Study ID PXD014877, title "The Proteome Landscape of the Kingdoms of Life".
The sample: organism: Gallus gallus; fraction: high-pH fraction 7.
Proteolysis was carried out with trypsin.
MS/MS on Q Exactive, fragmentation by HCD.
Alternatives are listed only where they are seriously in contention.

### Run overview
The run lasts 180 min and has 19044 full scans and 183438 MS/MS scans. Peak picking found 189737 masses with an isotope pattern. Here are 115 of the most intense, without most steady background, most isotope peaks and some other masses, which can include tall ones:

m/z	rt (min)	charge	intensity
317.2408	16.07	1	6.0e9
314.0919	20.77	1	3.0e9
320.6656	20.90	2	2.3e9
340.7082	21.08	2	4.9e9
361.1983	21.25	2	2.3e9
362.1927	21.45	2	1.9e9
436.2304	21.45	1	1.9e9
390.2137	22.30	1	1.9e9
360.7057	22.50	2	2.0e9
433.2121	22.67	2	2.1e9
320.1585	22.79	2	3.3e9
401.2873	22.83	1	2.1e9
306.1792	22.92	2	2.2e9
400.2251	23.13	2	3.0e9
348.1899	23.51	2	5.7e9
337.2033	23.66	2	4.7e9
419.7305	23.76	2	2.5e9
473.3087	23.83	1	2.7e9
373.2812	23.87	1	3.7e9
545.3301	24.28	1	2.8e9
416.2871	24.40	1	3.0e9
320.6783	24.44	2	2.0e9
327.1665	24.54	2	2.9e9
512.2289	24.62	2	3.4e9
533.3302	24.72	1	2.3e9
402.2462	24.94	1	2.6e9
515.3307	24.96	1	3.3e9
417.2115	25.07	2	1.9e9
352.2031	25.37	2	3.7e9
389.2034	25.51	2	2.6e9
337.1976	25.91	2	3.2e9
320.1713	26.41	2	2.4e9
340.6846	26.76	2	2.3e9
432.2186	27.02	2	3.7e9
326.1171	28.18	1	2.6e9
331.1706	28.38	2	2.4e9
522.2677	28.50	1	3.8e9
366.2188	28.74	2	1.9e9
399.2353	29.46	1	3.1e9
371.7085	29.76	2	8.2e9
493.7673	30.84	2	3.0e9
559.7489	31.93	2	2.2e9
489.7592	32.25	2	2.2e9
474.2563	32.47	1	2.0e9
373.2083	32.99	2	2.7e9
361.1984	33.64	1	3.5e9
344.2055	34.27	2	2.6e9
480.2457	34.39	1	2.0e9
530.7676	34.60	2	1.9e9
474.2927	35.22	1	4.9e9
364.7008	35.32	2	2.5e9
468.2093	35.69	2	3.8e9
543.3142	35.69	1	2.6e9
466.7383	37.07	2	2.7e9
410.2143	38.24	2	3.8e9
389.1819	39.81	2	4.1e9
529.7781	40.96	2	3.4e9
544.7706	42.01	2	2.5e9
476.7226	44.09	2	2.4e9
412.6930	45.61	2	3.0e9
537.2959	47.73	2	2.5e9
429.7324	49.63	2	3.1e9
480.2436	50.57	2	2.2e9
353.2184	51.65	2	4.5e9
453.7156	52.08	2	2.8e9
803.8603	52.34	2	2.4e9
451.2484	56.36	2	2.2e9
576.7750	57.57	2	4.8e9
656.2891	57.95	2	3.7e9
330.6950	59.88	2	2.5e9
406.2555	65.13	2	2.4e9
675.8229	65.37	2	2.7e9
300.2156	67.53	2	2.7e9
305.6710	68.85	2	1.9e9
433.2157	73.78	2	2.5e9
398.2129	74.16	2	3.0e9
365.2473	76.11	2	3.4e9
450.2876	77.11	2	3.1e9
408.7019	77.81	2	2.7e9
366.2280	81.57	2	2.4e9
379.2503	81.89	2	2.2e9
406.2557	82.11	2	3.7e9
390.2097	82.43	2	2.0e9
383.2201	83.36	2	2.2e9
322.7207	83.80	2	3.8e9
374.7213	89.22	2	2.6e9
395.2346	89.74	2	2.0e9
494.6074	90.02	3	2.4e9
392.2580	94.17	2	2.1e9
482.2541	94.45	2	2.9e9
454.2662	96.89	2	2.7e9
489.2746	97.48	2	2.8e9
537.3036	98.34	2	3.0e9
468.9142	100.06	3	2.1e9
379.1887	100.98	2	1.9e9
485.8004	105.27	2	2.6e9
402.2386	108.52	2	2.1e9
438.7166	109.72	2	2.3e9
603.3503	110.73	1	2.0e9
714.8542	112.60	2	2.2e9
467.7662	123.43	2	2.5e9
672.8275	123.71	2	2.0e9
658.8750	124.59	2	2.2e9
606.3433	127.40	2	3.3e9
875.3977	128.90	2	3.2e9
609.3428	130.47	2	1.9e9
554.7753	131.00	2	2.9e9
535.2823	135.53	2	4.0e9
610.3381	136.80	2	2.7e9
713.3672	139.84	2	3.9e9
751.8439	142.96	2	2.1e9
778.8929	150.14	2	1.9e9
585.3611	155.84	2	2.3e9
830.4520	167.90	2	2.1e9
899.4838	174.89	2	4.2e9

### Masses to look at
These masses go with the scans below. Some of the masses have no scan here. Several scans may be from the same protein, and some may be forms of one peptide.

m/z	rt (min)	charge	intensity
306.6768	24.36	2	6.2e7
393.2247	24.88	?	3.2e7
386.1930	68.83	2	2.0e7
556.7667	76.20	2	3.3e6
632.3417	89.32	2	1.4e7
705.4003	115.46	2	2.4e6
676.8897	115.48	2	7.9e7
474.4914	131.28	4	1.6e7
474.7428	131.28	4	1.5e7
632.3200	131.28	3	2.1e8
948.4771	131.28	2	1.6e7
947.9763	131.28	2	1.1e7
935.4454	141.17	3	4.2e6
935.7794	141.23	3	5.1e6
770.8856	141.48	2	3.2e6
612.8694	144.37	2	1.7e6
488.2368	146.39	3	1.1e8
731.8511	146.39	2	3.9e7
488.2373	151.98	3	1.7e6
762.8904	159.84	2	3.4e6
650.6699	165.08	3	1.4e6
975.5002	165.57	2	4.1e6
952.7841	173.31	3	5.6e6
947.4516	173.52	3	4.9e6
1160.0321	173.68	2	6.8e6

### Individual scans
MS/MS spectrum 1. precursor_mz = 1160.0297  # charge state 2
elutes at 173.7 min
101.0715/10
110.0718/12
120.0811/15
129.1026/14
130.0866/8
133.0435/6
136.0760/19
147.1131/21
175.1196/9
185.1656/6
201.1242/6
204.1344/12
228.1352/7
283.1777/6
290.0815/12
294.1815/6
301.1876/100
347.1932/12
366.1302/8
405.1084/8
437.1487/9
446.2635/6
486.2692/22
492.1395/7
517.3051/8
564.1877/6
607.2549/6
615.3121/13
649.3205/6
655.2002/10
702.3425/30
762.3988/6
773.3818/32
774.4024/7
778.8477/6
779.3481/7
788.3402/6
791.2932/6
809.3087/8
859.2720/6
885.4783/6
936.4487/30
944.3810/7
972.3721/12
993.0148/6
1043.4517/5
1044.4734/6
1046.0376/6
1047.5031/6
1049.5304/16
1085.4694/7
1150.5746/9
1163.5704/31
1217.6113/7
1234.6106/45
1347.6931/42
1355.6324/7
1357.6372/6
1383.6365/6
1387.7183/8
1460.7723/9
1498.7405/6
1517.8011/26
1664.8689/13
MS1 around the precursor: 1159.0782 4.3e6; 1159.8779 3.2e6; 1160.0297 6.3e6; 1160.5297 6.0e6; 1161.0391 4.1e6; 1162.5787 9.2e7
Peptide: YSDC(cam)EFGLLANLYASEGQPGK (prob. 0.99)
Protein: C11orf54 homolog (C11orf54, A0A8V0Y7M7)
Fragment annotation: 101.07 (Q immonium), 120.08 (F immonium), 129.10 (y1-H2O), 130.09 (y1-NH3), 133.04 (C(cam) immonium), 136.08 (Y immonium), 147.11 (y1), 204.13 (y2), 228.14 (int. NL), 283.18 (y3-H2O), 290.08 (int. C(cam)E), 301.19 (y3), 366.13 (b3), 405.11 (int. DC(cam)E), 437.15 (int. C(cam)EF), 486.27 (y5), 492.14 (int. SDC(cam)E), 615.31 (y6), 655.20 (b5), 702.34 (y7), 773.38 (y8), 936.45 (y9), 944.38 (a8), 972.37 (b8), 1049.53 (y10), 1085.47 (b9), 1163.57 (y11), 1234.61 (y12), 1347.69 (y13), 1355.63 (a12), 1383.64 (b12), 1460.77 (y14), 1517.80 (y15), 1664.87 (y16)

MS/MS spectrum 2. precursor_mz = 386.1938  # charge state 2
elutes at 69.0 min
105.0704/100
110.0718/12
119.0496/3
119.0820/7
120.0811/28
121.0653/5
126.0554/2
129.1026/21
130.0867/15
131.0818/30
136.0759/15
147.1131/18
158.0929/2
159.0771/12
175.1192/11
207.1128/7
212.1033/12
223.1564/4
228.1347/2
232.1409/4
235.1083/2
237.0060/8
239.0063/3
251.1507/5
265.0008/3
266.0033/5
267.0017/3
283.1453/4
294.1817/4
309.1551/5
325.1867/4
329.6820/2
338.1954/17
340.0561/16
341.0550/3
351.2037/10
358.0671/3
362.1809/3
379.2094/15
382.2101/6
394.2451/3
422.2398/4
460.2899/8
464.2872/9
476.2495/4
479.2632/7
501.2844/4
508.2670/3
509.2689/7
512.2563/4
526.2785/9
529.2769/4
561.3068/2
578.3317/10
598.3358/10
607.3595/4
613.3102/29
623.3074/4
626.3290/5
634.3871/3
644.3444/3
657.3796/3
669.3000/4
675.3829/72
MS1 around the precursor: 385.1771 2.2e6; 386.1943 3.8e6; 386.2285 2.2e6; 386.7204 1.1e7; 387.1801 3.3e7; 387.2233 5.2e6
Peptide: ASSFGFR (prob. 0.30); else SASFGFR (prob. 0.30); else SASFFGR (prob. 0.05)
Fragment annotation for the first candidate: 120.08 (F immonium), 131.08 (a2), 158.09 (y1-NH3), 159.08 (b2), 175.12 (y1), 362.18 (y3-NH3), 379.21 (y3), 508.27 (y4-H2O), 526.28 (y4), 613.31 (y5)

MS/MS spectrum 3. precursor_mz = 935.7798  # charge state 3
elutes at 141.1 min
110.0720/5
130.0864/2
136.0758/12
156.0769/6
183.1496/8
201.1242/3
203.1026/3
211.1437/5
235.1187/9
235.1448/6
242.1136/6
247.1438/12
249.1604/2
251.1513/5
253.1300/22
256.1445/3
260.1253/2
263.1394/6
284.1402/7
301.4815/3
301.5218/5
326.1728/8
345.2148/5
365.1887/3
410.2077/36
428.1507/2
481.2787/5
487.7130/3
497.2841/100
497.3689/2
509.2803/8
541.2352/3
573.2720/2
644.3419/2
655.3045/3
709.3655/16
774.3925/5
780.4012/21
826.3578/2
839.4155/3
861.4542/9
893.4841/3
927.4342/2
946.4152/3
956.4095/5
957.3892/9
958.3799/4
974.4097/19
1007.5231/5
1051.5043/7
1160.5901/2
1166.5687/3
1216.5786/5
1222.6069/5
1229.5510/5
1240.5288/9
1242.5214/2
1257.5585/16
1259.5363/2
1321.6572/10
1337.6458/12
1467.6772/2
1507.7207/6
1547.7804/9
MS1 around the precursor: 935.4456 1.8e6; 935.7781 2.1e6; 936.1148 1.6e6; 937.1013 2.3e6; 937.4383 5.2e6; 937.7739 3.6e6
Peptide: QNVHYSNMPWPIDGGTNIAPDPPQR as its M+1 isotope (prob. 0.90)
Protein: LLGL scribble cell polarity complex component 2 (LLGL2, A0A8V1AMK2)
Fragment annotation: 110.07 (H immonium), 136.08 (Y immonium), 183.15 (int. PI-CO), 211.14 (int. PI), 256.14 (int. PW-CO), 284.14 (int. PW), 326.17 (int. PID), 487.71 (b8++), 497.28 (y4), 709.37 (y6), 774.39 (y15++), 780.40 (y7), 826.36 (b7-NH3), 893.48 (y8), 946.42 (a8), 956.41 (b17++), 957.39 (b8-NH3), 974.41 (b8), 1007.52 (y9), 1222.61 (y12), 1229.55 (a10), 1240.53 (b10-NH3), 1257.56 (b10), 1337.65 (y13), 1467.68 (b12), 1547.78 (y15)

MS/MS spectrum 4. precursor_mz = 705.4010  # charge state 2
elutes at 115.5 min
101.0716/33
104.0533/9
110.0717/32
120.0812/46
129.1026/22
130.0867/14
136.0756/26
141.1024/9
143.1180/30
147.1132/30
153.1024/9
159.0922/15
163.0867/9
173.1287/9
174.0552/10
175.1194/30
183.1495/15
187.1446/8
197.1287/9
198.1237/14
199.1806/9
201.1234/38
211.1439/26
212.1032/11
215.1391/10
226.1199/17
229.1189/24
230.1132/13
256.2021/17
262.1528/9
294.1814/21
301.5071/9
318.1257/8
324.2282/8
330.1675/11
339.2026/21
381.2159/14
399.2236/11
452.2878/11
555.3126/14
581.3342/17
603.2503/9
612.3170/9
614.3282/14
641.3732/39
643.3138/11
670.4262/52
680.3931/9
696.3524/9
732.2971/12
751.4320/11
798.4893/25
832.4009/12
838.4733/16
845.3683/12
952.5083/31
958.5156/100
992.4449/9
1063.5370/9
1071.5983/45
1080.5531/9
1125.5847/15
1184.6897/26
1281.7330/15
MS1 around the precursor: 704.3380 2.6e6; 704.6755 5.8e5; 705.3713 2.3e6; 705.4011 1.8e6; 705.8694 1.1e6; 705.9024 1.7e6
Peptide: (cam)-APLIC(cam)QPVIVSR (prob. 0.85)
Protein: C11orf54 homolog (C11orf54, A0A8V0Y7M7)
Fragment annotation: 101.07 (a1), 175.12 (y1), 198.12 (a2), 226.12 (b2), 262.15 (y2), 324.23 (int. PLI), 339.20 (b3), 452.29 (b4), 612.32 (b5), 641.37 (y11++), 670.43 (y6), 798.49 (y7), 958.52 (y8), 1071.60 (y9), 1184.69 (y10), 1281.73 (y11)

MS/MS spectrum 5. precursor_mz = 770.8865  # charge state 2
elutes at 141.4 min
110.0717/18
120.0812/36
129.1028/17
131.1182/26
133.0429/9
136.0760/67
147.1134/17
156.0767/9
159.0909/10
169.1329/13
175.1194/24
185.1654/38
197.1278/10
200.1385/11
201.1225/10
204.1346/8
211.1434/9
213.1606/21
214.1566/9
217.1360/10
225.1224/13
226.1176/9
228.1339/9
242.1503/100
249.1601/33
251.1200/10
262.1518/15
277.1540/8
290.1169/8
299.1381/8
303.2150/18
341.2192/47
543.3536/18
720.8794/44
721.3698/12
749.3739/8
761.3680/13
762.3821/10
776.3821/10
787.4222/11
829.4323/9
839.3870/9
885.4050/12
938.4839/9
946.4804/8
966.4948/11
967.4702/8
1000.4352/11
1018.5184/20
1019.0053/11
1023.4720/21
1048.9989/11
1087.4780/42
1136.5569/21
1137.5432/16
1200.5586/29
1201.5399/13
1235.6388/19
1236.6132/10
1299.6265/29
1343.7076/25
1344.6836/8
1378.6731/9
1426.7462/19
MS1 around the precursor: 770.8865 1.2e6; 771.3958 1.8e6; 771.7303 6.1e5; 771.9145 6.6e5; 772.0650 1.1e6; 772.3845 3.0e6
Peptide: LQVISDFDM(ox)TLSR (prob. 0.99)
Protein: 7-methylguanosine phosphate-specific 5'-nucleotidase (NT5C3B, Q5ZKF6)
Fragment annotation: 120.08 (F immonium), 175.12 (y1), 214.16 (a2), 225.12 (b2-NH3), 242.15 (b2), 262.15 (y2), 341.22 (b3), 762.38 (precursor-NH3++), 1000.44 (y8), 1023.47 (y9-CH4SO), 1087.48 (y9), 1136.56 (y10-CH4SO), 1200.56 (y10), 1299.63 (y11)

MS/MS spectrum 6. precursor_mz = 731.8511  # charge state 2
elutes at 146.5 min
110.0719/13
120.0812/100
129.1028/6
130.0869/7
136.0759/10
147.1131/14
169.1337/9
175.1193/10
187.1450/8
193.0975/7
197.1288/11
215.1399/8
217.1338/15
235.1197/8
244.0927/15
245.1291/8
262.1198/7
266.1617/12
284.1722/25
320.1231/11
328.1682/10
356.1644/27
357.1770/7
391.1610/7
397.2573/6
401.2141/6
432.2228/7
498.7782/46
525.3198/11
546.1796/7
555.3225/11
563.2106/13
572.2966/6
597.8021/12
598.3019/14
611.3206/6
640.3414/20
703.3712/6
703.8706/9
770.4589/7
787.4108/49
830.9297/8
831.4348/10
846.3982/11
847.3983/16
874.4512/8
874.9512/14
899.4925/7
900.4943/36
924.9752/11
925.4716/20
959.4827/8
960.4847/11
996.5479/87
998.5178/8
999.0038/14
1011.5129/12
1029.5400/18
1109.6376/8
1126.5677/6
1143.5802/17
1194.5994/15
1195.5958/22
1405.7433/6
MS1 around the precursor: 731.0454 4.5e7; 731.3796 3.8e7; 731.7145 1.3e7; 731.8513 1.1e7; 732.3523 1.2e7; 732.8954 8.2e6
Peptide: DGFNELFDQLHK (prob. 0.99)
Protein: 7-methylguanosine phosphate-specific 5'-nucleotidase (NT5C3B, Q5ZKF6)
Fragment annotation: 110.07 (H immonium), 120.08 (F immonium), 129.10 (y1-H2O), 130.09 (y1-NH3), 147.11 (y1), 266.16 (y2-H2O), 284.17 (y2), 320.12 (b3), 357.18 (int. NEL), 391.16 (int. FNE), 397.26 (y3), 525.32 (y4), 546.18 (b5-NH3), 563.21 (b5), 572.30 (y9++), 640.34 (y5), 787.41 (y6), 900.49 (y7), 1029.54 (y8), 1143.58 (y9)

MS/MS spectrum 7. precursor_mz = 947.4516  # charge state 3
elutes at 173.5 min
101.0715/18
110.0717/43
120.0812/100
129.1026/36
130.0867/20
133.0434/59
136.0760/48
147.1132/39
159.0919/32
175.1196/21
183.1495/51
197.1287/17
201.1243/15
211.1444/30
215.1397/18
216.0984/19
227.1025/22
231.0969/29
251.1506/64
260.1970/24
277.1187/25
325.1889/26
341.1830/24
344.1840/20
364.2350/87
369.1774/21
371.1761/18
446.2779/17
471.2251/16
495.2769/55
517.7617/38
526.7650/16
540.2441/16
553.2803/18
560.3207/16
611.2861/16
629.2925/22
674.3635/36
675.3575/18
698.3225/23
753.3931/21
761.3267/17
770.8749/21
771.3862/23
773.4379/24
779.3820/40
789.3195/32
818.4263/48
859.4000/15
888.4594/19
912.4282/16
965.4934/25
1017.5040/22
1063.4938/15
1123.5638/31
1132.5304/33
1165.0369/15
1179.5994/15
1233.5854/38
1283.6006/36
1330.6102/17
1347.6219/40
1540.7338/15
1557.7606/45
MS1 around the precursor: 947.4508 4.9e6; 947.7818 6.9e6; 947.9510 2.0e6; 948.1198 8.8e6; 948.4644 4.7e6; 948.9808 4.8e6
Peptide: IHIMPPEFSAC(cam)PLNTDEDVNNWLK (prob. 0.99)
Protein: C11orf54 homolog (C11orf54, A0A8V0Y7M7)
Fragment annotation: 110.07 (H immonium), 120.08 (F immonium), 129.10 (y1-H2O), 130.09 (y1-NH3), 133.04 (C(cam) immonium), 147.11 (y1), 159.09 (W immonium), 183.15 (int. PL-CO), 211.14 (int. PL), 216.10 (int. NT), 227.10 (int. PE), 251.15 (b2), 260.20 (y2), 277.12 (int. EF), 325.19 (int. PLN), 364.24 (b3), 371.18 (int. C(cam)PL), 446.28 (y3), 471.23 (int. PPEF), 495.28 (b4), 517.76 (b9-H2O++), 526.77 (b9++), 553.28 (b10-H2O++), 560.32 (y4), 629.29 (int. PPEFSA), 674.36 (y5), 770.87 (y13-NH3++), 773.44 (y6), 779.38 (y13++), 818.43 (b7), 859.40 (y14++), 888.46 (y7), 912.43 (b16++), 965.49 (b8), 1017.50 (y8), 1123.56 (b10), 1132.53 (y9), 1165.04 (y20-NH3++), 1233.59 (y10), 1283.60 (b11), 1347.62 (y11), 1540.73 (y13-NH3), 1557.76 (y13)

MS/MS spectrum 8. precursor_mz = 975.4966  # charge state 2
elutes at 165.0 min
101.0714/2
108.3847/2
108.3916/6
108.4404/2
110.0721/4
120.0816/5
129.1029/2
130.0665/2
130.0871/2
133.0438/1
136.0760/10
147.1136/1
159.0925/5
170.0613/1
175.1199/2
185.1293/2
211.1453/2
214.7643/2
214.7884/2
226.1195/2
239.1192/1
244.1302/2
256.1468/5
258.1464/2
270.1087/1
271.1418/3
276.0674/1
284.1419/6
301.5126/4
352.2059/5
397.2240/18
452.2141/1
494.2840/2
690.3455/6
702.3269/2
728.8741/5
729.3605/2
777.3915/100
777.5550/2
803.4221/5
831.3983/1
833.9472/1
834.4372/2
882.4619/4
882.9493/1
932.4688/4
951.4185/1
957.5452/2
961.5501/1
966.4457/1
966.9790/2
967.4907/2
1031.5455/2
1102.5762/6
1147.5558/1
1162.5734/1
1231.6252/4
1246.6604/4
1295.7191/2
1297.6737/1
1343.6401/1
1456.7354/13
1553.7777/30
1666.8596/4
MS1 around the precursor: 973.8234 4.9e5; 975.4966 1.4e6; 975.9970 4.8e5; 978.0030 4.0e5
Peptide: WPLPPQEAVELGGLQC(cam)R (prob. 0.99)
Protein: FERM domain-containing protein 8 (FRMD8, A0A8V0X097)
Fragment annotation: 101.07 (Q immonium), 133.04 (C(cam) immonium), 159.09 (W immonium), 175.12 (y1), 211.15 (int. PL), 226.12 (int. PQ), 256.15 (a2), 284.14 (b2), 397.22 (b3), 452.21 (int. PPQE), 494.28 (b4), 690.35 (y6), 728.87 (y13++), 777.39 (y14++), 803.42 (y7), 831.40 (b7-NH3), 833.95 (y15++), 882.46 (y16++), 932.47 (y8), 966.98 (precursor-NH3++), 1031.55 (y9), 1102.58 (y10), 1147.56 (b10), 1231.63 (y11), 1456.74 (y13), 1553.78 (y14), 1666.86 (y15)

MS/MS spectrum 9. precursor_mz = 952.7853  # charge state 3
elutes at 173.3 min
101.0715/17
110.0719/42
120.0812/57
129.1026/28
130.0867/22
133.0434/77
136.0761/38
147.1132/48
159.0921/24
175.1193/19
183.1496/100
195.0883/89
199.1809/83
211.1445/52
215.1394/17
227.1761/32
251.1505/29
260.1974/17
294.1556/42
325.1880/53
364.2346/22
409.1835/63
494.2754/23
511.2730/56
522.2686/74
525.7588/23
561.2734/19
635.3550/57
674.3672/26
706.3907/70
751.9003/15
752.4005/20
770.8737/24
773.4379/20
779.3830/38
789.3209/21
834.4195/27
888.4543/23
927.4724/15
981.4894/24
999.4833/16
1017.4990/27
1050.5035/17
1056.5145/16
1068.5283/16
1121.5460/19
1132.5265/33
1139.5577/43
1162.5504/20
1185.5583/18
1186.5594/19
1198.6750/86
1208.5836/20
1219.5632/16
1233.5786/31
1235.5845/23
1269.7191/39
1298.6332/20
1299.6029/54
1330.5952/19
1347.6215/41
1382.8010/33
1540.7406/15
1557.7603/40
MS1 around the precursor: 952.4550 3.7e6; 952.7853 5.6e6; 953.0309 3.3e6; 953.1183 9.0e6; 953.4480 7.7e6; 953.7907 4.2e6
Compared with scan 7, the neutral mass is about 16.00 Da heavier. Shared peaks include scan 7's y6, y7, y8, y9, y10, y11, y13 and y13++. Shifted by that mass: that scan's b4 to 511.27, b7 to 834.42, b8 to 981.49, b10 to 1139.56, b11 to 1299.60.
Peptide: IHIM(ox)PPEFSAC(cam)PLNTDEDVNNWLK (prob. 0.99)
Protein: C11orf54 homolog (C11orf54, A0A8V0Y7M7)
Fragment annotation: 110.07 (H immonium), 120.08 (F immonium), 129.10 (y1-H2O), 130.09 (y1-NH3), 133.04 (C(cam) immonium), 147.11 (y1), 159.09 (W immonium), 183.15 (int. PL-CO), 211.14 (int. PL), 251.15 (b2), 260.20 (y2), 325.19 (int. PLN), 364.23 (b3), 511.27 (b4), 525.76 (b9-H2O++), 561.27 (b10-H2O++), 674.37 (y5), 770.87 (y13-NH3++), 773.44 (y6), 779.38 (y13++), 834.42 (b7), 888.45 (y7), 981.49 (b8), 999.48 (y8-H2O), 1017.50 (y8), 1050.50 (b9-H2O), 1068.53 (b9), 1121.55 (b10-H2O), 1132.53 (y9), 1139.56 (b10), 1233.58 (y10), 1235.58 (b11-CH4SO), 1299.60 (b11), 1330.60 (y11-NH3), 1347.62 (y11), 1540.74 (y13-NH3), 1557.76 (y13)
Likely co-fragmented peptide: GHVDILAPTVQELAALEK, 2+, precursor 952.52. Ions: 195.09 (b2), 294.16 (b3), 409.18 (b4), 522.27 (b5), 635.36 (b6), 706.39 (b7), 1198.68 (y11), 1382.80 (y13)

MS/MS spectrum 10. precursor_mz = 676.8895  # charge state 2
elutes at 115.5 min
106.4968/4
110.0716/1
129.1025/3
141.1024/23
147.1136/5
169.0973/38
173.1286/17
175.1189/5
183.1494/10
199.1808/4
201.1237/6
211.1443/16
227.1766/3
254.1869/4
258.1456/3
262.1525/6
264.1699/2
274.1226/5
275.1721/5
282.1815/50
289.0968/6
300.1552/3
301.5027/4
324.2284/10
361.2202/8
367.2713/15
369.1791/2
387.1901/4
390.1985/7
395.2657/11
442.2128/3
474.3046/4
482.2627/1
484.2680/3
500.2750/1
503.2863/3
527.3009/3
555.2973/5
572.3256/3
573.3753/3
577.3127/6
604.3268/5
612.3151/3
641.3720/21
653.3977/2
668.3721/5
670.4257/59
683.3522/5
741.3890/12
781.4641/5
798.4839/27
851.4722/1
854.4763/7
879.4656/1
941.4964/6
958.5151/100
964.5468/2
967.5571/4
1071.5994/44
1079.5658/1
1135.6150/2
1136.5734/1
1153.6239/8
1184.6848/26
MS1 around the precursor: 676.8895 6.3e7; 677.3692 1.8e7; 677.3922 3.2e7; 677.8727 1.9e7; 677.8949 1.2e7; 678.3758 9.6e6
Against scan 4, this peptide measures about 57.02 Da lighter. Shared peaks include scan 4's y1, y2, y6, y7, y8, y9, y10 and y11++. Shifted by that mass: that scan's b2 to 169.10, b3 to 282.18, b4 to 395.27, b5 to 555.30.
Peptide: APLIC(cam)QPVIVSR (prob. 0.99)
Protein: C11orf54 homolog (C11orf54, A0A8V0Y7M7)
Fragment annotation: 141.10 (a2), 169.10 (b2), 175.12 (y1), 183.15 (int. PL-CO), 199.18 (int. LI-CO), 211.14 (int. PL), 227.18 (int. LI), 254.19 (a3), 262.15 (y2), 264.17 (b3-H2O), 274.12 (int. IC(cam)), 282.18 (b3), 289.10 (int. C(cam)Q), 324.23 (int. PLI), 361.22 (y3), 367.27 (a4), 395.27 (b4), 474.30 (y4), 527.30 (y9-H2O++), 555.30 (b5), 573.38 (y5), 612.32 (int. PLIC(cam)Q), 641.37 (y11++), 653.40 (y6-NH3), 668.37 (precursor-NH3++), 670.43 (y6), 683.35 (b6), 781.46 (y7-NH3), 798.48 (y7), 941.50 (y8-NH3), 958.52 (y8), 1071.60 (y9), 1184.68 (y10)

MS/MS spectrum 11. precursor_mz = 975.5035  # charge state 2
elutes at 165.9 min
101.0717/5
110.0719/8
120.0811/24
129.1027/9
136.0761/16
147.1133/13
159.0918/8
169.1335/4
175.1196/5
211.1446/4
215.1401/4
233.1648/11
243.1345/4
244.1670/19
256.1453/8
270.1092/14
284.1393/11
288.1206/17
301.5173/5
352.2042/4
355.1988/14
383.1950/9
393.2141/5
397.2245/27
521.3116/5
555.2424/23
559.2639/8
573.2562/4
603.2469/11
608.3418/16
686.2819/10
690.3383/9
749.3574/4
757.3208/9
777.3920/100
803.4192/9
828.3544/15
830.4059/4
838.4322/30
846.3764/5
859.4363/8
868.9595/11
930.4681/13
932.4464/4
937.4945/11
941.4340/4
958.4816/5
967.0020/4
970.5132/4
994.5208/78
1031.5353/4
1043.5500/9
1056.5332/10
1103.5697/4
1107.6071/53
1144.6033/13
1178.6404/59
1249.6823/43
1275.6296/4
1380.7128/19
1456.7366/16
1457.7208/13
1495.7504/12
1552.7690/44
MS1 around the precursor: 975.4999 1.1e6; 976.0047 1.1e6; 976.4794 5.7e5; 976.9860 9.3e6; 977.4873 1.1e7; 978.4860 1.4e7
Same precursor as scan 8. Recurring here: scan 8's b2, b3, y1, y6, y7, y9, y13 and y14++.
Peptide: WPLPPQEAVELGGLQC(cam)R (prob. 0.99)
Protein: FERM domain-containing protein 8 (FRMD8, A0A8V0X097)
Fragment annotation: 101.07 (Q immonium), 159.09 (W immonium), 175.12 (y1), 256.15 (a2), 284.14 (b2), 397.22 (b3), 559.26 (y4-NH3), 690.34 (y6), 777.39 (y14++), 803.42 (y7), 967.00 (precursor-NH3++), 1031.54 (y9), 1456.74 (y13)

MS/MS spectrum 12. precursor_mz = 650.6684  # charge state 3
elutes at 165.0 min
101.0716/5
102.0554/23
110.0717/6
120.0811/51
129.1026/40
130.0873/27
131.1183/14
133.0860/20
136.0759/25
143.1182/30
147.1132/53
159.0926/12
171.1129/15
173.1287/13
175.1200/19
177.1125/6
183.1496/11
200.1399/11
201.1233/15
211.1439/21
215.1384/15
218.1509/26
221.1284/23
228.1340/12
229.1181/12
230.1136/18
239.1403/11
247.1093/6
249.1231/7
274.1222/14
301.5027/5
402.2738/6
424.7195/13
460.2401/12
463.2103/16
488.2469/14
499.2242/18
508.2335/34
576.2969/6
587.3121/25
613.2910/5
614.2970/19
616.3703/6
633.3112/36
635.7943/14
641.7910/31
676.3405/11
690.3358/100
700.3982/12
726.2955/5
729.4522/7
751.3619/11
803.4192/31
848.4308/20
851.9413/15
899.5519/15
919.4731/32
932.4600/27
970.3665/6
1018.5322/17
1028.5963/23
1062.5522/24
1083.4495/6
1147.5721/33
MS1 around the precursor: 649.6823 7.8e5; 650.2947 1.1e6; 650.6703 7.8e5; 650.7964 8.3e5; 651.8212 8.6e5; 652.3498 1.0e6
The same neutral mass as scan 8, at another charge and at about the same time. Recurring here: that scan's b10, y1, y6, y7 and y8.
Peptide: WPLPPQEAVELGGLQC(cam)R (prob. 0.99)
Protein: FERM domain-containing protein 8 (FRMD8, A0A8V0X097)
Fragment annotation: 101.07 (Q immonium), 102.06 (E immonium), 159.09 (W immonium), 175.12 (y1), 228.13 (int. LGG), 463.21 (y3), 576.30 (y4), 633.31 (y5), 690.34 (y6), 803.42 (y7), 848.43 (b7), 919.47 (b8), 932.46 (y8), 1018.53 (b9), 1147.57 (b10)

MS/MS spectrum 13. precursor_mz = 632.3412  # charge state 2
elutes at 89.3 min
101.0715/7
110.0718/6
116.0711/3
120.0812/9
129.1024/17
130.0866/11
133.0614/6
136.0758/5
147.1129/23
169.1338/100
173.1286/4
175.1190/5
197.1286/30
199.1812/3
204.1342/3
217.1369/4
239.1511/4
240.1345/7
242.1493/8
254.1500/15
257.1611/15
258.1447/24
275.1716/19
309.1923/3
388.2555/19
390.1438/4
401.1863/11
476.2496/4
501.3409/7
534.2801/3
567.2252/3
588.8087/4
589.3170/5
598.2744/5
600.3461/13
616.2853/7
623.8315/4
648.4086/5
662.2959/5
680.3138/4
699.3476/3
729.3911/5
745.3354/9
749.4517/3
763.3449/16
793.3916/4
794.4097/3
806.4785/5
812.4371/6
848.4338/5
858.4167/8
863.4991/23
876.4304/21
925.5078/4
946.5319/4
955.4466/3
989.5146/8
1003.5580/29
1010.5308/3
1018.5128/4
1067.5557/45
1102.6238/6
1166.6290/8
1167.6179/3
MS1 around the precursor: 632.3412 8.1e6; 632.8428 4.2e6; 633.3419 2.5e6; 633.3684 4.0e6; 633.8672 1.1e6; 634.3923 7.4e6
Peptide: PVGM(ox)GGTFIIQK (prob. 0.99)
Protein: C11orf54 homolog (C11orf54, A0A8V0Y7M7)
Fragment annotation: 101.07 (Q immonium), 120.08 (F immonium), 129.10 (y1-H2O), 130.09 (y1-NH3), 147.11 (y1), 169.13 (a2), 197.13 (b2), 242.15 (int. IQ), 254.15 (b3), 257.16 (y2-H2O), 258.14 (y2-NH3), 275.17 (y2), 388.26 (y3), 401.19 (b4), 501.34 (y4), 534.28 (y10++), 600.35 (precursor-CH4SO++), 623.83 (precursor-NH3++), 648.41 (y5), 699.35 (b8-CH4SO), 745.34 (b8-H2O), 749.45 (y6), 763.34 (b8), 806.48 (y7), 848.43 (a9), 858.42 (b9-H2O), 863.50 (y8), 876.43 (b9), 946.53 (y9-CH4SO), 989.51 (b10), 1003.56 (y10-CH4SO), 1010.53 (y9), 1067.56 (y10), 1102.62 (y11-CH4SO), 1166.63 (y11)

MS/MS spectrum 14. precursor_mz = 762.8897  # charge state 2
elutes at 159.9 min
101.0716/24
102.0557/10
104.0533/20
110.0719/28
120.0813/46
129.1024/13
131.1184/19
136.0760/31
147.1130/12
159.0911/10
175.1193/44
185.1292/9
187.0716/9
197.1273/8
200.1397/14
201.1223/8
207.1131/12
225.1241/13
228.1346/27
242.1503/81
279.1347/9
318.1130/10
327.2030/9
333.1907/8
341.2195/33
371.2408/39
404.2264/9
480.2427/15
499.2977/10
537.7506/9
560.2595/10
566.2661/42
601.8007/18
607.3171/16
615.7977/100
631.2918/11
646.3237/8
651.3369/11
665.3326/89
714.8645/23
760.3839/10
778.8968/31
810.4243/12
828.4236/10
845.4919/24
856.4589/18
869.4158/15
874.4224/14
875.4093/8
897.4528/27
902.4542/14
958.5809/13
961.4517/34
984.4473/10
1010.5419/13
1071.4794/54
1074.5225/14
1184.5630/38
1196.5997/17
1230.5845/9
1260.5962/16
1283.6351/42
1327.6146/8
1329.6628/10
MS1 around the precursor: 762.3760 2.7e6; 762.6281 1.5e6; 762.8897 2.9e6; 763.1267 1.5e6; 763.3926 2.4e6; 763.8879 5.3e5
Compared with scan 5, this peptide measures about 15.99 Da lighter. Recurring here: scan 5's b2, b3 and y1. Moved by the same mass: scan 5's y8 to 984.45, y9 to 1071.48, y10 to 1184.56, y11 to 1283.64.
Peptide: LQVISDFDMTLSR (prob. 0.99)
Protein: 7-methylguanosine phosphate-specific 5'-nucleotidase (NT5C3B, Q5ZKF6)
Fragment annotation: 101.07 (Q immonium), 104.05 (M immonium), 120.08 (F immonium), 175.12 (y1), 225.12 (b2-NH3), 242.15 (b2), 341.22 (b3), 869.42 (y7), 984.45 (y8), 1071.48 (y9), 1184.56 (y10), 1283.64 (y11)
Likely co-fragmented peptide: HVDAHATLNDGVVVQVMGELSNNM(ox)QPVR, 4+, precursor 762.38. Ions: 371.24 (y3), 499.30 (y4), 560.26 (b5), 631.29 (b6), 760.38 (y6), 874.42 (y7), 961.45 (y8), 1230.58 (b12), 1260.60 (y11), 1329.66 (b13)

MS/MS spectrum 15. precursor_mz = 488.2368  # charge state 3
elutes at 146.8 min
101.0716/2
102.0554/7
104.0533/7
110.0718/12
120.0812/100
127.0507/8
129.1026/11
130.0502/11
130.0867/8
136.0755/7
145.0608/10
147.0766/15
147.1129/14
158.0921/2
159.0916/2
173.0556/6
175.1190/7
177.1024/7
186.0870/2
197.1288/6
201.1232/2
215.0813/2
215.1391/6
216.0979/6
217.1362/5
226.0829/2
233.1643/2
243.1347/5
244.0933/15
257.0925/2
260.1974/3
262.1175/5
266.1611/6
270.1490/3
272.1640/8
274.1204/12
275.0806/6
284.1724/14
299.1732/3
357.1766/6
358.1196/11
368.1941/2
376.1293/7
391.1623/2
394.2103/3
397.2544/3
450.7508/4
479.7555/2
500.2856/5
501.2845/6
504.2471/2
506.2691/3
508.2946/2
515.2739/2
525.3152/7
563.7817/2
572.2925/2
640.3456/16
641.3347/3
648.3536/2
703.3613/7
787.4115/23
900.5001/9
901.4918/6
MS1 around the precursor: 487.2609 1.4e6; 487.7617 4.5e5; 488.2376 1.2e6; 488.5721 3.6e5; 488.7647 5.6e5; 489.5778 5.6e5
Same neutral mass as scan 6, at another charge and at about the same time. The peaks in common include that scan's y1, y2, y3, y4, y5, y6, y7 and y9++.
Peptide: DGFNELFDQLHK (prob. 0.99)
Protein: 7-methylguanosine phosphate-specific 5'-nucleotidase (NT5C3B, Q5ZKF6)
Fragment annotation: 101.07 (Q immonium), 102.06 (E immonium), 110.07 (H immonium), 120.08 (F immonium), 129.10 (y1-H2O), 130.09 (y1-NH3), 145.06 (a2), 147.11 (y1), 173.06 (b2), 215.14 (int. EL-CO), 216.10 (int. NE-CO), 226.08 (int. NE-H2O), 243.13 (int. EL), 244.09 (int. NE), 262.12 (int. FN), 266.16 (y2-H2O), 284.17 (y2), 357.18 (int. NEL), 391.16 (int. FNE), 394.21 (y6++), 397.25 (y3), 450.75 (y7++), 504.25 (int. FNEL), 506.27 (y8-H2O++), 508.29 (y4-NH3), 515.27 (y8++), 525.32 (y4), 563.78 (y9-NH3++), 572.29 (y9++), 640.35 (y5), 787.41 (y6), 900.50 (y7)

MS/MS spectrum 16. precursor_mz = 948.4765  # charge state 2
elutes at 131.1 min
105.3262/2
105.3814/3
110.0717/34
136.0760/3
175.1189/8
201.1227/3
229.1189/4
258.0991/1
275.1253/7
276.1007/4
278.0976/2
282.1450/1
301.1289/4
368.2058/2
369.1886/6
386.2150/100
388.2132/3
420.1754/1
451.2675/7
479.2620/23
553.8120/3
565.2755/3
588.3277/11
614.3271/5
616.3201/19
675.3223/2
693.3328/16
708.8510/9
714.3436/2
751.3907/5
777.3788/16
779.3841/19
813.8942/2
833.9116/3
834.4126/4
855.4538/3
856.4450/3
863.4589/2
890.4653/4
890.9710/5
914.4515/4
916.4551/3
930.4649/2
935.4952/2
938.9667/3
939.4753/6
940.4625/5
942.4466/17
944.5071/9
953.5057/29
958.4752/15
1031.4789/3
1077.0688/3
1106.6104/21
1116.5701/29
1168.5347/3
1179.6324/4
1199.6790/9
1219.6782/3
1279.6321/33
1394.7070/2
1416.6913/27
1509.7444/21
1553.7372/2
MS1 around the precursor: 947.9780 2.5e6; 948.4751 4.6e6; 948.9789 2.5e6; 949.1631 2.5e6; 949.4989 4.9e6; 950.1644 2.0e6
Peptide: DLLHHYYPIEIDPNR as its M+1 isotope (prob. 0.99)
Protein: 7-methylguanosine phosphate-specific 5'-nucleotidase (NT5C3B, Q5ZKF6)
Fragment annotation: 110.07 (H immonium), 136.08 (Y immonium), 175.12 (y1), 201.12 (a2), 229.12 (b2), 275.13 (int. HH), 301.13 (int. HY), 368.21 (y3-H2O), 369.19 (y3-NH3), 386.22 (y3), 451.27 (a4), 479.26 (b4), 588.33 (a5), 614.33 (y5), 616.32 (b5), 708.85 (y11++), 751.39 (a6), 777.38 (y12++), 779.38 (b6), 856.45 (y7), 890.47 (y14++), 890.97 (y14++ iso1), 914.45 (a7), 935.50 (y8-H2O), 938.97 (precursor-H2O++), 939.48 (precursor-H2O++ iso1), 942.45 (b7), 953.51 (y8), 1116.57 (y9), 1279.63 (y10), 1394.71 (b11), 1416.69 (y11), 1509.74 (b12), 1553.74 (y12)

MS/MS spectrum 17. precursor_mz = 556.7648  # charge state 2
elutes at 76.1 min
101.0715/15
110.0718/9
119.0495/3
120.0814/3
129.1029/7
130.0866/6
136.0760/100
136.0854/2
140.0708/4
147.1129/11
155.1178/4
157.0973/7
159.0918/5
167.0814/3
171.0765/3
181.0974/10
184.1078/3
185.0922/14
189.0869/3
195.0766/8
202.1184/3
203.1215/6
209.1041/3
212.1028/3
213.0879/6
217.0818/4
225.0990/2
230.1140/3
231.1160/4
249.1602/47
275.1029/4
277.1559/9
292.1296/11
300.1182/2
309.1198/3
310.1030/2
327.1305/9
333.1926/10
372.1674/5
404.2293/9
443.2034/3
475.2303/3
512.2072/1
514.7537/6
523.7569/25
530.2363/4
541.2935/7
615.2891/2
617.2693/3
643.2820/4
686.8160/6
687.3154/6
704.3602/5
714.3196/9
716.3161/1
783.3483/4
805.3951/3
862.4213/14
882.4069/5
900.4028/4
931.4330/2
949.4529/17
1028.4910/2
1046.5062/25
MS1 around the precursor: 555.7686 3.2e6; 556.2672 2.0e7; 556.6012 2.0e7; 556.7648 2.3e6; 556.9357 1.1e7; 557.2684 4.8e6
Peptide: VMVANFGSC(cam)K (prob. 0.90)
Protein: LLGL scribble cell polarity complex component 2 (LLGL2, A0A8V1AMK2)
Fragment annotation: 120.08 (F immonium), 129.10 (y1-H2O), 130.09 (y1-NH3), 147.11 (y1), 203.12 (a2), 231.12 (b2), 783.35 (y7), 882.41 (y8)

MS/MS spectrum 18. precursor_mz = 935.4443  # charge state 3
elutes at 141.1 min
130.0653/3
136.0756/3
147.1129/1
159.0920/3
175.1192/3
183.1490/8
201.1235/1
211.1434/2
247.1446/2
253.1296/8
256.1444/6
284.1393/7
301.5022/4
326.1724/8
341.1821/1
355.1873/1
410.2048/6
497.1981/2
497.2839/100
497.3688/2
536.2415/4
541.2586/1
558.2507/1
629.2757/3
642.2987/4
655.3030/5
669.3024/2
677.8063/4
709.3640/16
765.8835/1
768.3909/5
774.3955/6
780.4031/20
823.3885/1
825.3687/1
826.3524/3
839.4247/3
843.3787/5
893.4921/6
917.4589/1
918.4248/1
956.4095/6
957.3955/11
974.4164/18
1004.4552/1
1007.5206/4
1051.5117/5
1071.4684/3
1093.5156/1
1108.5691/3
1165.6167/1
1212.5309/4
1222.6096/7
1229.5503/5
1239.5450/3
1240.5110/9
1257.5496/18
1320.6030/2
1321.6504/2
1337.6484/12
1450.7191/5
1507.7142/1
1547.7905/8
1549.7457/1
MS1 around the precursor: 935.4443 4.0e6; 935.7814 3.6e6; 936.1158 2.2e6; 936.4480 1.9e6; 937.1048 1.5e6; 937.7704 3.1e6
Peptide: QNVHYSNMPWPIDGGTNIAPDPPQR (prob. 0.99)
Protein: LLGL scribble cell polarity complex component 2 (LLGL2, A0A8V1AMK2)
Fragment annotation: 136.08 (Y immonium), 159.09 (W immonium), 175.12 (y1), 183.15 (int. PI-CO), 211.14 (int. PI), 256.14 (int. PW-CO), 284.14 (int. PW), 326.17 (int. PID), 355.19 (y6++), 497.28 (y4), 536.24 (b9++), 541.26 (int. PIDGGT), 629.28 (b10++), 642.30 (b5), 669.30 (b11-NH3++), 677.81 (b11++), 709.36 (y6), 765.88 (y15-NH3++), 774.40 (y15++), 780.40 (y7), 825.37 (b7-H2O), 826.35 (b7-NH3), 843.38 (b7), 893.49 (y8), 956.41 (b17++), 957.40 (b8-NH3), 974.42 (b8), 1004.46 (b18-NH3++), 1007.52 (y9), 1071.47 (b9), 1108.57 (y10), 1165.62 (y11), 1222.61 (y12), 1229.55 (a10), 1239.55 (b10-H2O), 1240.51 (b10-NH3), 1257.55 (b10), 1320.60 (y13-NH3), 1337.65 (y13), 1450.72 (y14), 1547.79 (y15)

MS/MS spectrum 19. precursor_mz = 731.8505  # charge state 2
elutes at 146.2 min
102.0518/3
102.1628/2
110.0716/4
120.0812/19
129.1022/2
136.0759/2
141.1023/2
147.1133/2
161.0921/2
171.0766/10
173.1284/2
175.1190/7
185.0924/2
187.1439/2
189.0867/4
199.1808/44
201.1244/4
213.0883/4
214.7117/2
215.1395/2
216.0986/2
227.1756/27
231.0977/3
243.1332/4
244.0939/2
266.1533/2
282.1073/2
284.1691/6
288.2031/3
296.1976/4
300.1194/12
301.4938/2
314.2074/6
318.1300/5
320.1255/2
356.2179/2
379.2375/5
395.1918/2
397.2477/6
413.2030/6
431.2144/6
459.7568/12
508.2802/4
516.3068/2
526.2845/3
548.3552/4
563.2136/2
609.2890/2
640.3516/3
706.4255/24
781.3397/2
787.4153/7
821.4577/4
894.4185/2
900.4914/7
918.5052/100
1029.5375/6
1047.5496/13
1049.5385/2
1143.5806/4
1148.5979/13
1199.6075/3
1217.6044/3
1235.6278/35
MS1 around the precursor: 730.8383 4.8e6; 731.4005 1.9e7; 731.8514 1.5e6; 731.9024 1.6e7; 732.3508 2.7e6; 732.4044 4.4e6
The same precursor as scan 6 and at about the same time. Recurring here: that scan's b5, y1, y2, y5, y6, y7, y8 and y9.
Peptide: DGFNELFDQLHK (prob. 0.90)
Protein: 7-methylguanosine phosphate-specific 5'-nucleotidase (NT5C3B, Q5ZKF6)
Fragment annotation: 110.07 (H immonium), 120.08 (F immonium), 129.10 (y1-H2O), 147.11 (y1), 284.17 (y2), 320.13 (b3), 508.28 (y4-NH3), 563.21 (b5), 640.35 (y5), 787.42 (y6), 900.49 (y7), 1029.54 (y8), 1143.58 (y9)
Likely co-fragmented peptide: LLSTEPDGTFLLR, 2+, precursor 731.40. Ions: 175.12 (y1), 227.18 (b2), 288.20 (y2), 314.21 (b3), 548.36 (y4), 706.43 (y6), 821.46 (y7), 918.51 (y8), 1047.55 (y9), 1148.60 (y10), 1235.63 (y11)

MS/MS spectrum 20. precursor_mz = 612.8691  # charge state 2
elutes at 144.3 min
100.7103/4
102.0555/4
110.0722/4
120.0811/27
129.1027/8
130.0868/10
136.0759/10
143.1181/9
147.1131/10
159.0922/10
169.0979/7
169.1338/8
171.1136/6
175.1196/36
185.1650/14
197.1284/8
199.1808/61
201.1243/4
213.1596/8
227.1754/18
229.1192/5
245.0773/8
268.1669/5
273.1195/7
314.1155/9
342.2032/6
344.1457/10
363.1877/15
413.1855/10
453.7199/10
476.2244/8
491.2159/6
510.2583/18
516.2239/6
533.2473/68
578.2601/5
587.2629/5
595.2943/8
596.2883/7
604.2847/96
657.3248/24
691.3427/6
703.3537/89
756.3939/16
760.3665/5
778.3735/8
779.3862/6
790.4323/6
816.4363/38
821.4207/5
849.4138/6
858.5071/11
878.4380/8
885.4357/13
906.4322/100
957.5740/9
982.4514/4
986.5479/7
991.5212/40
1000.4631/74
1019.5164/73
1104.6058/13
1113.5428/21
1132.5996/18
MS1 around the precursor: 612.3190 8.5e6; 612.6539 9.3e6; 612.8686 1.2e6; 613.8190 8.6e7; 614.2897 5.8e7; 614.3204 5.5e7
Peptide: APVVSVLVLDGR (prob. 0.90)
Protein: LLGL scribble cell polarity complex component 2 (LLGL2, A0A8V1AMK2)
Fragment annotation: 169.10 (b2), 175.12 (y1), 268.17 (b3), 858.51 (y8), 957.57 (y9)
Likely co-fragmented peptide: LLDEVFFSEK, 2+, precursor 613.82. Ions: 147.11 (y1), 227.18 (b2), 342.20 (b3), 363.19 (y3), 510.26 (y4), 657.32 (y5), 756.39 (y6), 885.44 (y7), 1000.46 (y8), 1113.54 (y9)

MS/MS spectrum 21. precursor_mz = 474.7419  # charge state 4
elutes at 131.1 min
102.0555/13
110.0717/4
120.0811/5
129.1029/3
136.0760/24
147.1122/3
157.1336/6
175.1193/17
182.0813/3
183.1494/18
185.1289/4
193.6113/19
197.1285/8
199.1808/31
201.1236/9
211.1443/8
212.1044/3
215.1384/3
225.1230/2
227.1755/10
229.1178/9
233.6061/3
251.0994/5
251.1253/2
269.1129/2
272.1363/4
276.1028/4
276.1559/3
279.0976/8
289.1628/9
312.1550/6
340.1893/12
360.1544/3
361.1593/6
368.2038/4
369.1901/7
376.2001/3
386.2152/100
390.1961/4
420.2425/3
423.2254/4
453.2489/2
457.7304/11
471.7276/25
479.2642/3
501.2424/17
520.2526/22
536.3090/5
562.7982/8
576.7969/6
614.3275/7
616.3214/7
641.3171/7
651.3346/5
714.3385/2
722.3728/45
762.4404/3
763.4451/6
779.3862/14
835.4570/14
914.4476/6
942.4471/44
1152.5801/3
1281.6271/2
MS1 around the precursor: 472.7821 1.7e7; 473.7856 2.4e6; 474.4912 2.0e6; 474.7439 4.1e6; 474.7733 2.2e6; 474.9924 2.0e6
Peptide: DLLHHYYPIEIDPNR as its M+1 isotope (prob. 0.99)
Protein: 7-methylguanosine phosphate-specific 5'-nucleotidase (NT5C3B, Q5ZKF6)
Fragment annotation: 102.06 (E immonium), 110.07 (H immonium), 136.08 (Y immonium), 175.12 (y1), 183.15 (int. PI-CO), 193.61 (y3++), 199.18 (int. LL-CO), 201.12 (a2), 211.14 (int. PI), 212.10 (int. PN), 227.18 (int. LL), 229.12 (b2), 251.13 (y4++), 272.14 (y2-NH3), 289.16 (y2), 340.19 (int. PIE), 368.20 (y3-H2O), 369.19 (y3-NH3), 386.22 (y3), 390.20 (b6++), 471.73 (b7++), 479.26 (b4), 501.24 (y4), 520.25 (b8++), 576.80 (b9++), 614.33 (y5), 616.32 (b5), 641.32 (b10++), 779.39 (b6), 914.45 (a7), 942.45 (b7), 1152.58 (b9), 1281.63 (b10)

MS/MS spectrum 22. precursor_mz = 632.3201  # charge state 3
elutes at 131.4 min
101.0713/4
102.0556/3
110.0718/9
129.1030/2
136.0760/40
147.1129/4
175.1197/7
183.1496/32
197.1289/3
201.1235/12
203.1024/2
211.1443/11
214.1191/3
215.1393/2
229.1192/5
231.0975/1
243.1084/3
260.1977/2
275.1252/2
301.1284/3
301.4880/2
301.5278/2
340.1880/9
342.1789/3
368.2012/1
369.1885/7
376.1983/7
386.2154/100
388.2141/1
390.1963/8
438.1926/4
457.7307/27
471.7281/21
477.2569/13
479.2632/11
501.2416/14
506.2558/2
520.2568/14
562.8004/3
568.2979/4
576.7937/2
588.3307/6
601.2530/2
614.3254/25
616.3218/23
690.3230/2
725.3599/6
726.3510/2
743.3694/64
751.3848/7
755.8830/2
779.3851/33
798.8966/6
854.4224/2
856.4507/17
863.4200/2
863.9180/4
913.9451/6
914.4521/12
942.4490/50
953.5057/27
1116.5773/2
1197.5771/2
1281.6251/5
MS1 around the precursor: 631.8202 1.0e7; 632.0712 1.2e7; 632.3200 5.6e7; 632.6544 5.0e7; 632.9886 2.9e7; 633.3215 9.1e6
Peptide: DLLHHYYPIEIDPNR (prob. 0.99)
Protein: 7-methylguanosine phosphate-specific 5'-nucleotidase (NT5C3B, Q5ZKF6)
Fragment annotation: 102.06 (E immonium), 110.07 (H immonium), 136.08 (Y immonium), 175.12 (y1), 183.15 (int. PI-CO), 201.12 (a2), 211.14 (int. PI), 229.12 (b2), 275.13 (int. HH), 301.13 (int. HY), 340.19 (int. PIE), 369.19 (y3-NH3), 386.22 (y3), 390.20 (b6++), 438.19 (int. HHY), 471.73 (b7++), 477.26 (y8++), 479.26 (b4), 501.24 (y4), 520.26 (b8++), 568.30 (int. PIEID), 576.79 (b9++), 588.33 (a5), 601.25 (int. HHYY), 614.33 (y5), 616.32 (b5), 725.36 (y6-H2O), 726.35 (y6-NH3), 743.37 (y6), 751.38 (a6), 779.39 (b6), 856.45 (y7), 914.45 (a7), 942.45 (b7), 953.51 (y8), 1116.58 (y9), 1281.63 (b10)

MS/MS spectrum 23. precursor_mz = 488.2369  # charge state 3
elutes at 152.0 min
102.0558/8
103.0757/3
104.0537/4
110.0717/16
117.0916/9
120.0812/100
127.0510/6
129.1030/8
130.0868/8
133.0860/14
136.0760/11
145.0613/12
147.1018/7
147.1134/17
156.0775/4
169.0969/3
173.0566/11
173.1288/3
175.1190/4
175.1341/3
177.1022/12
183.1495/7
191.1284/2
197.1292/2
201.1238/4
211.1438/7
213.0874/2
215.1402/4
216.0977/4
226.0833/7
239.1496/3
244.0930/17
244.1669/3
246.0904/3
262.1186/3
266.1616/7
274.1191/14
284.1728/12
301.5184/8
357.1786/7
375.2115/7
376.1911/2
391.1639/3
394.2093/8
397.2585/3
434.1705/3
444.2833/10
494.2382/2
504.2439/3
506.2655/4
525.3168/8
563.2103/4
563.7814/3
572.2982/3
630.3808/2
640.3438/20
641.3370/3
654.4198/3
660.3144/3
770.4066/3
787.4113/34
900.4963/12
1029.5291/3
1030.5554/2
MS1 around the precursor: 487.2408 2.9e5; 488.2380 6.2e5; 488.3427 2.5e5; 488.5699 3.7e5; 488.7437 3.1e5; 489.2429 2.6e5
Same precursor as scan 15, but 5 min later. Recurring here: scan 15's y2, y3, y4, y5, y6, y6++, y7 and y9++.
Peptide: DGFNELFDQLHK (prob. 0.99)
Protein: 7-methylguanosine phosphate-specific 5'-nucleotidase (NT5C3B, Q5ZKF6)
Fragment annotation: 102.06 (E immonium), 110.07 (H immonium), 120.08 (F immonium), 129.10 (y1-H2O), 130.09 (y1-NH3), 145.06 (a2), 147.11 (y1), 173.06 (b2), 216.10 (int. NE-CO), 226.08 (int. NE-H2O), 244.09 (int. NE), 262.12 (int. FN), 266.16 (y2-H2O), 284.17 (y2), 357.18 (int. NEL), 376.19 (int. LFD), 391.16 (int. FNE), 394.21 (y6++), 397.26 (y3), 434.17 (b4), 494.24 (int. DQLH), 504.24 (int. FNEL), 506.27 (y8-H2O++), 525.32 (y4), 563.21 (b5), 563.78 (y9-NH3++), 572.30 (y9++), 640.34 (y5), 787.41 (y6), 900.50 (y7), 1029.53 (y8)

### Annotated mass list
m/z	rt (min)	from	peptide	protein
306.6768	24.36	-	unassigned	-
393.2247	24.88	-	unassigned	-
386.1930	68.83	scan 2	ASSFGFR (only a guess)	-
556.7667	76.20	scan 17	VMVANFGSC(cam)K	LLGL2
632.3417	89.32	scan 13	PVGM(ox)GGTFIIQK	C11orf54
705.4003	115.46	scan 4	(cam)-APLIC(cam)QPVIVSR	C11orf54
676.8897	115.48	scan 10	APLIC(cam)QPVIVSR	C11orf54
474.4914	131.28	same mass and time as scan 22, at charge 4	DLLHHYYPIEIDPNR	NT5C3B
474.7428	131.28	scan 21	DLLHHYYPIEIDPNR as its M+1 isotope	NT5C3B
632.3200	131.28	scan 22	DLLHHYYPIEIDPNR	NT5C3B
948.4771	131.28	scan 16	DLLHHYYPIEIDPNR as its M+1 isotope	NT5C3B
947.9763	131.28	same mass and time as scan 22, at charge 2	DLLHHYYPIEIDPNR	NT5C3B
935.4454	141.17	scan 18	QNVHYSNMPWPIDGGTNIAPDPPQR	LLGL2
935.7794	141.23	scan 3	QNVHYSNMPWPIDGGTNIAPDPPQR as its M+1 isotope	LLGL2
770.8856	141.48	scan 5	LQVISDFDM(ox)TLSR	NT5C3B
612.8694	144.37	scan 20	APVVSVLVLDGR	LLGL2
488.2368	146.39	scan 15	DGFNELFDQLHK	NT5C3B
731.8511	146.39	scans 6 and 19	DGFNELFDQLHK	NT5C3B
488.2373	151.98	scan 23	DGFNELFDQLHK	NT5C3B
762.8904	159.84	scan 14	LQVISDFDMTLSR	NT5C3B
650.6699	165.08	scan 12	WPLPPQEAVELGGLQC(cam)R	FRMD8
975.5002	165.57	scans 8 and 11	WPLPPQEAVELGGLQC(cam)R	FRMD8
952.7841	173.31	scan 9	IHIM(ox)PPEFSAC(cam)PLNTDEDVNNWLK	C11orf54
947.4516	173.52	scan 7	IHIMPPEFSAC(cam)PLNTDEDVNNWLK	C11orf54
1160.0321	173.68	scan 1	YSDC(cam)EFGLLANLYASEGQPGK	C11orf54

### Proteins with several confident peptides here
- Scans 1, 4, 7, 9, 10 and 13: 4 peptides of C11orf54 homolog (C11orf54, A0A8V0Y7M7). These scans cover residues 150-170, 201-212, 217-240 and 246-257 of its 333 residues.
- Scans 3, 17, 18 and 20: 3 peptides of LLGL scribble cell polarity complex component 2 (LLGL2, A0A8V1AMK2). These scans cover residues 423-447, 787-798 and 859-868 of its 1051 residues.
- Scans 5, 6, 14, 15, 16, 19, 21, 22 and 23: 3 peptides of 7-methylguanosine phosphate-specific 5'-nucleotidase (NT5C3B, Q5ZKF6). These scans cover residues 33-45, 76-90 and 133-144 of its 289 residues.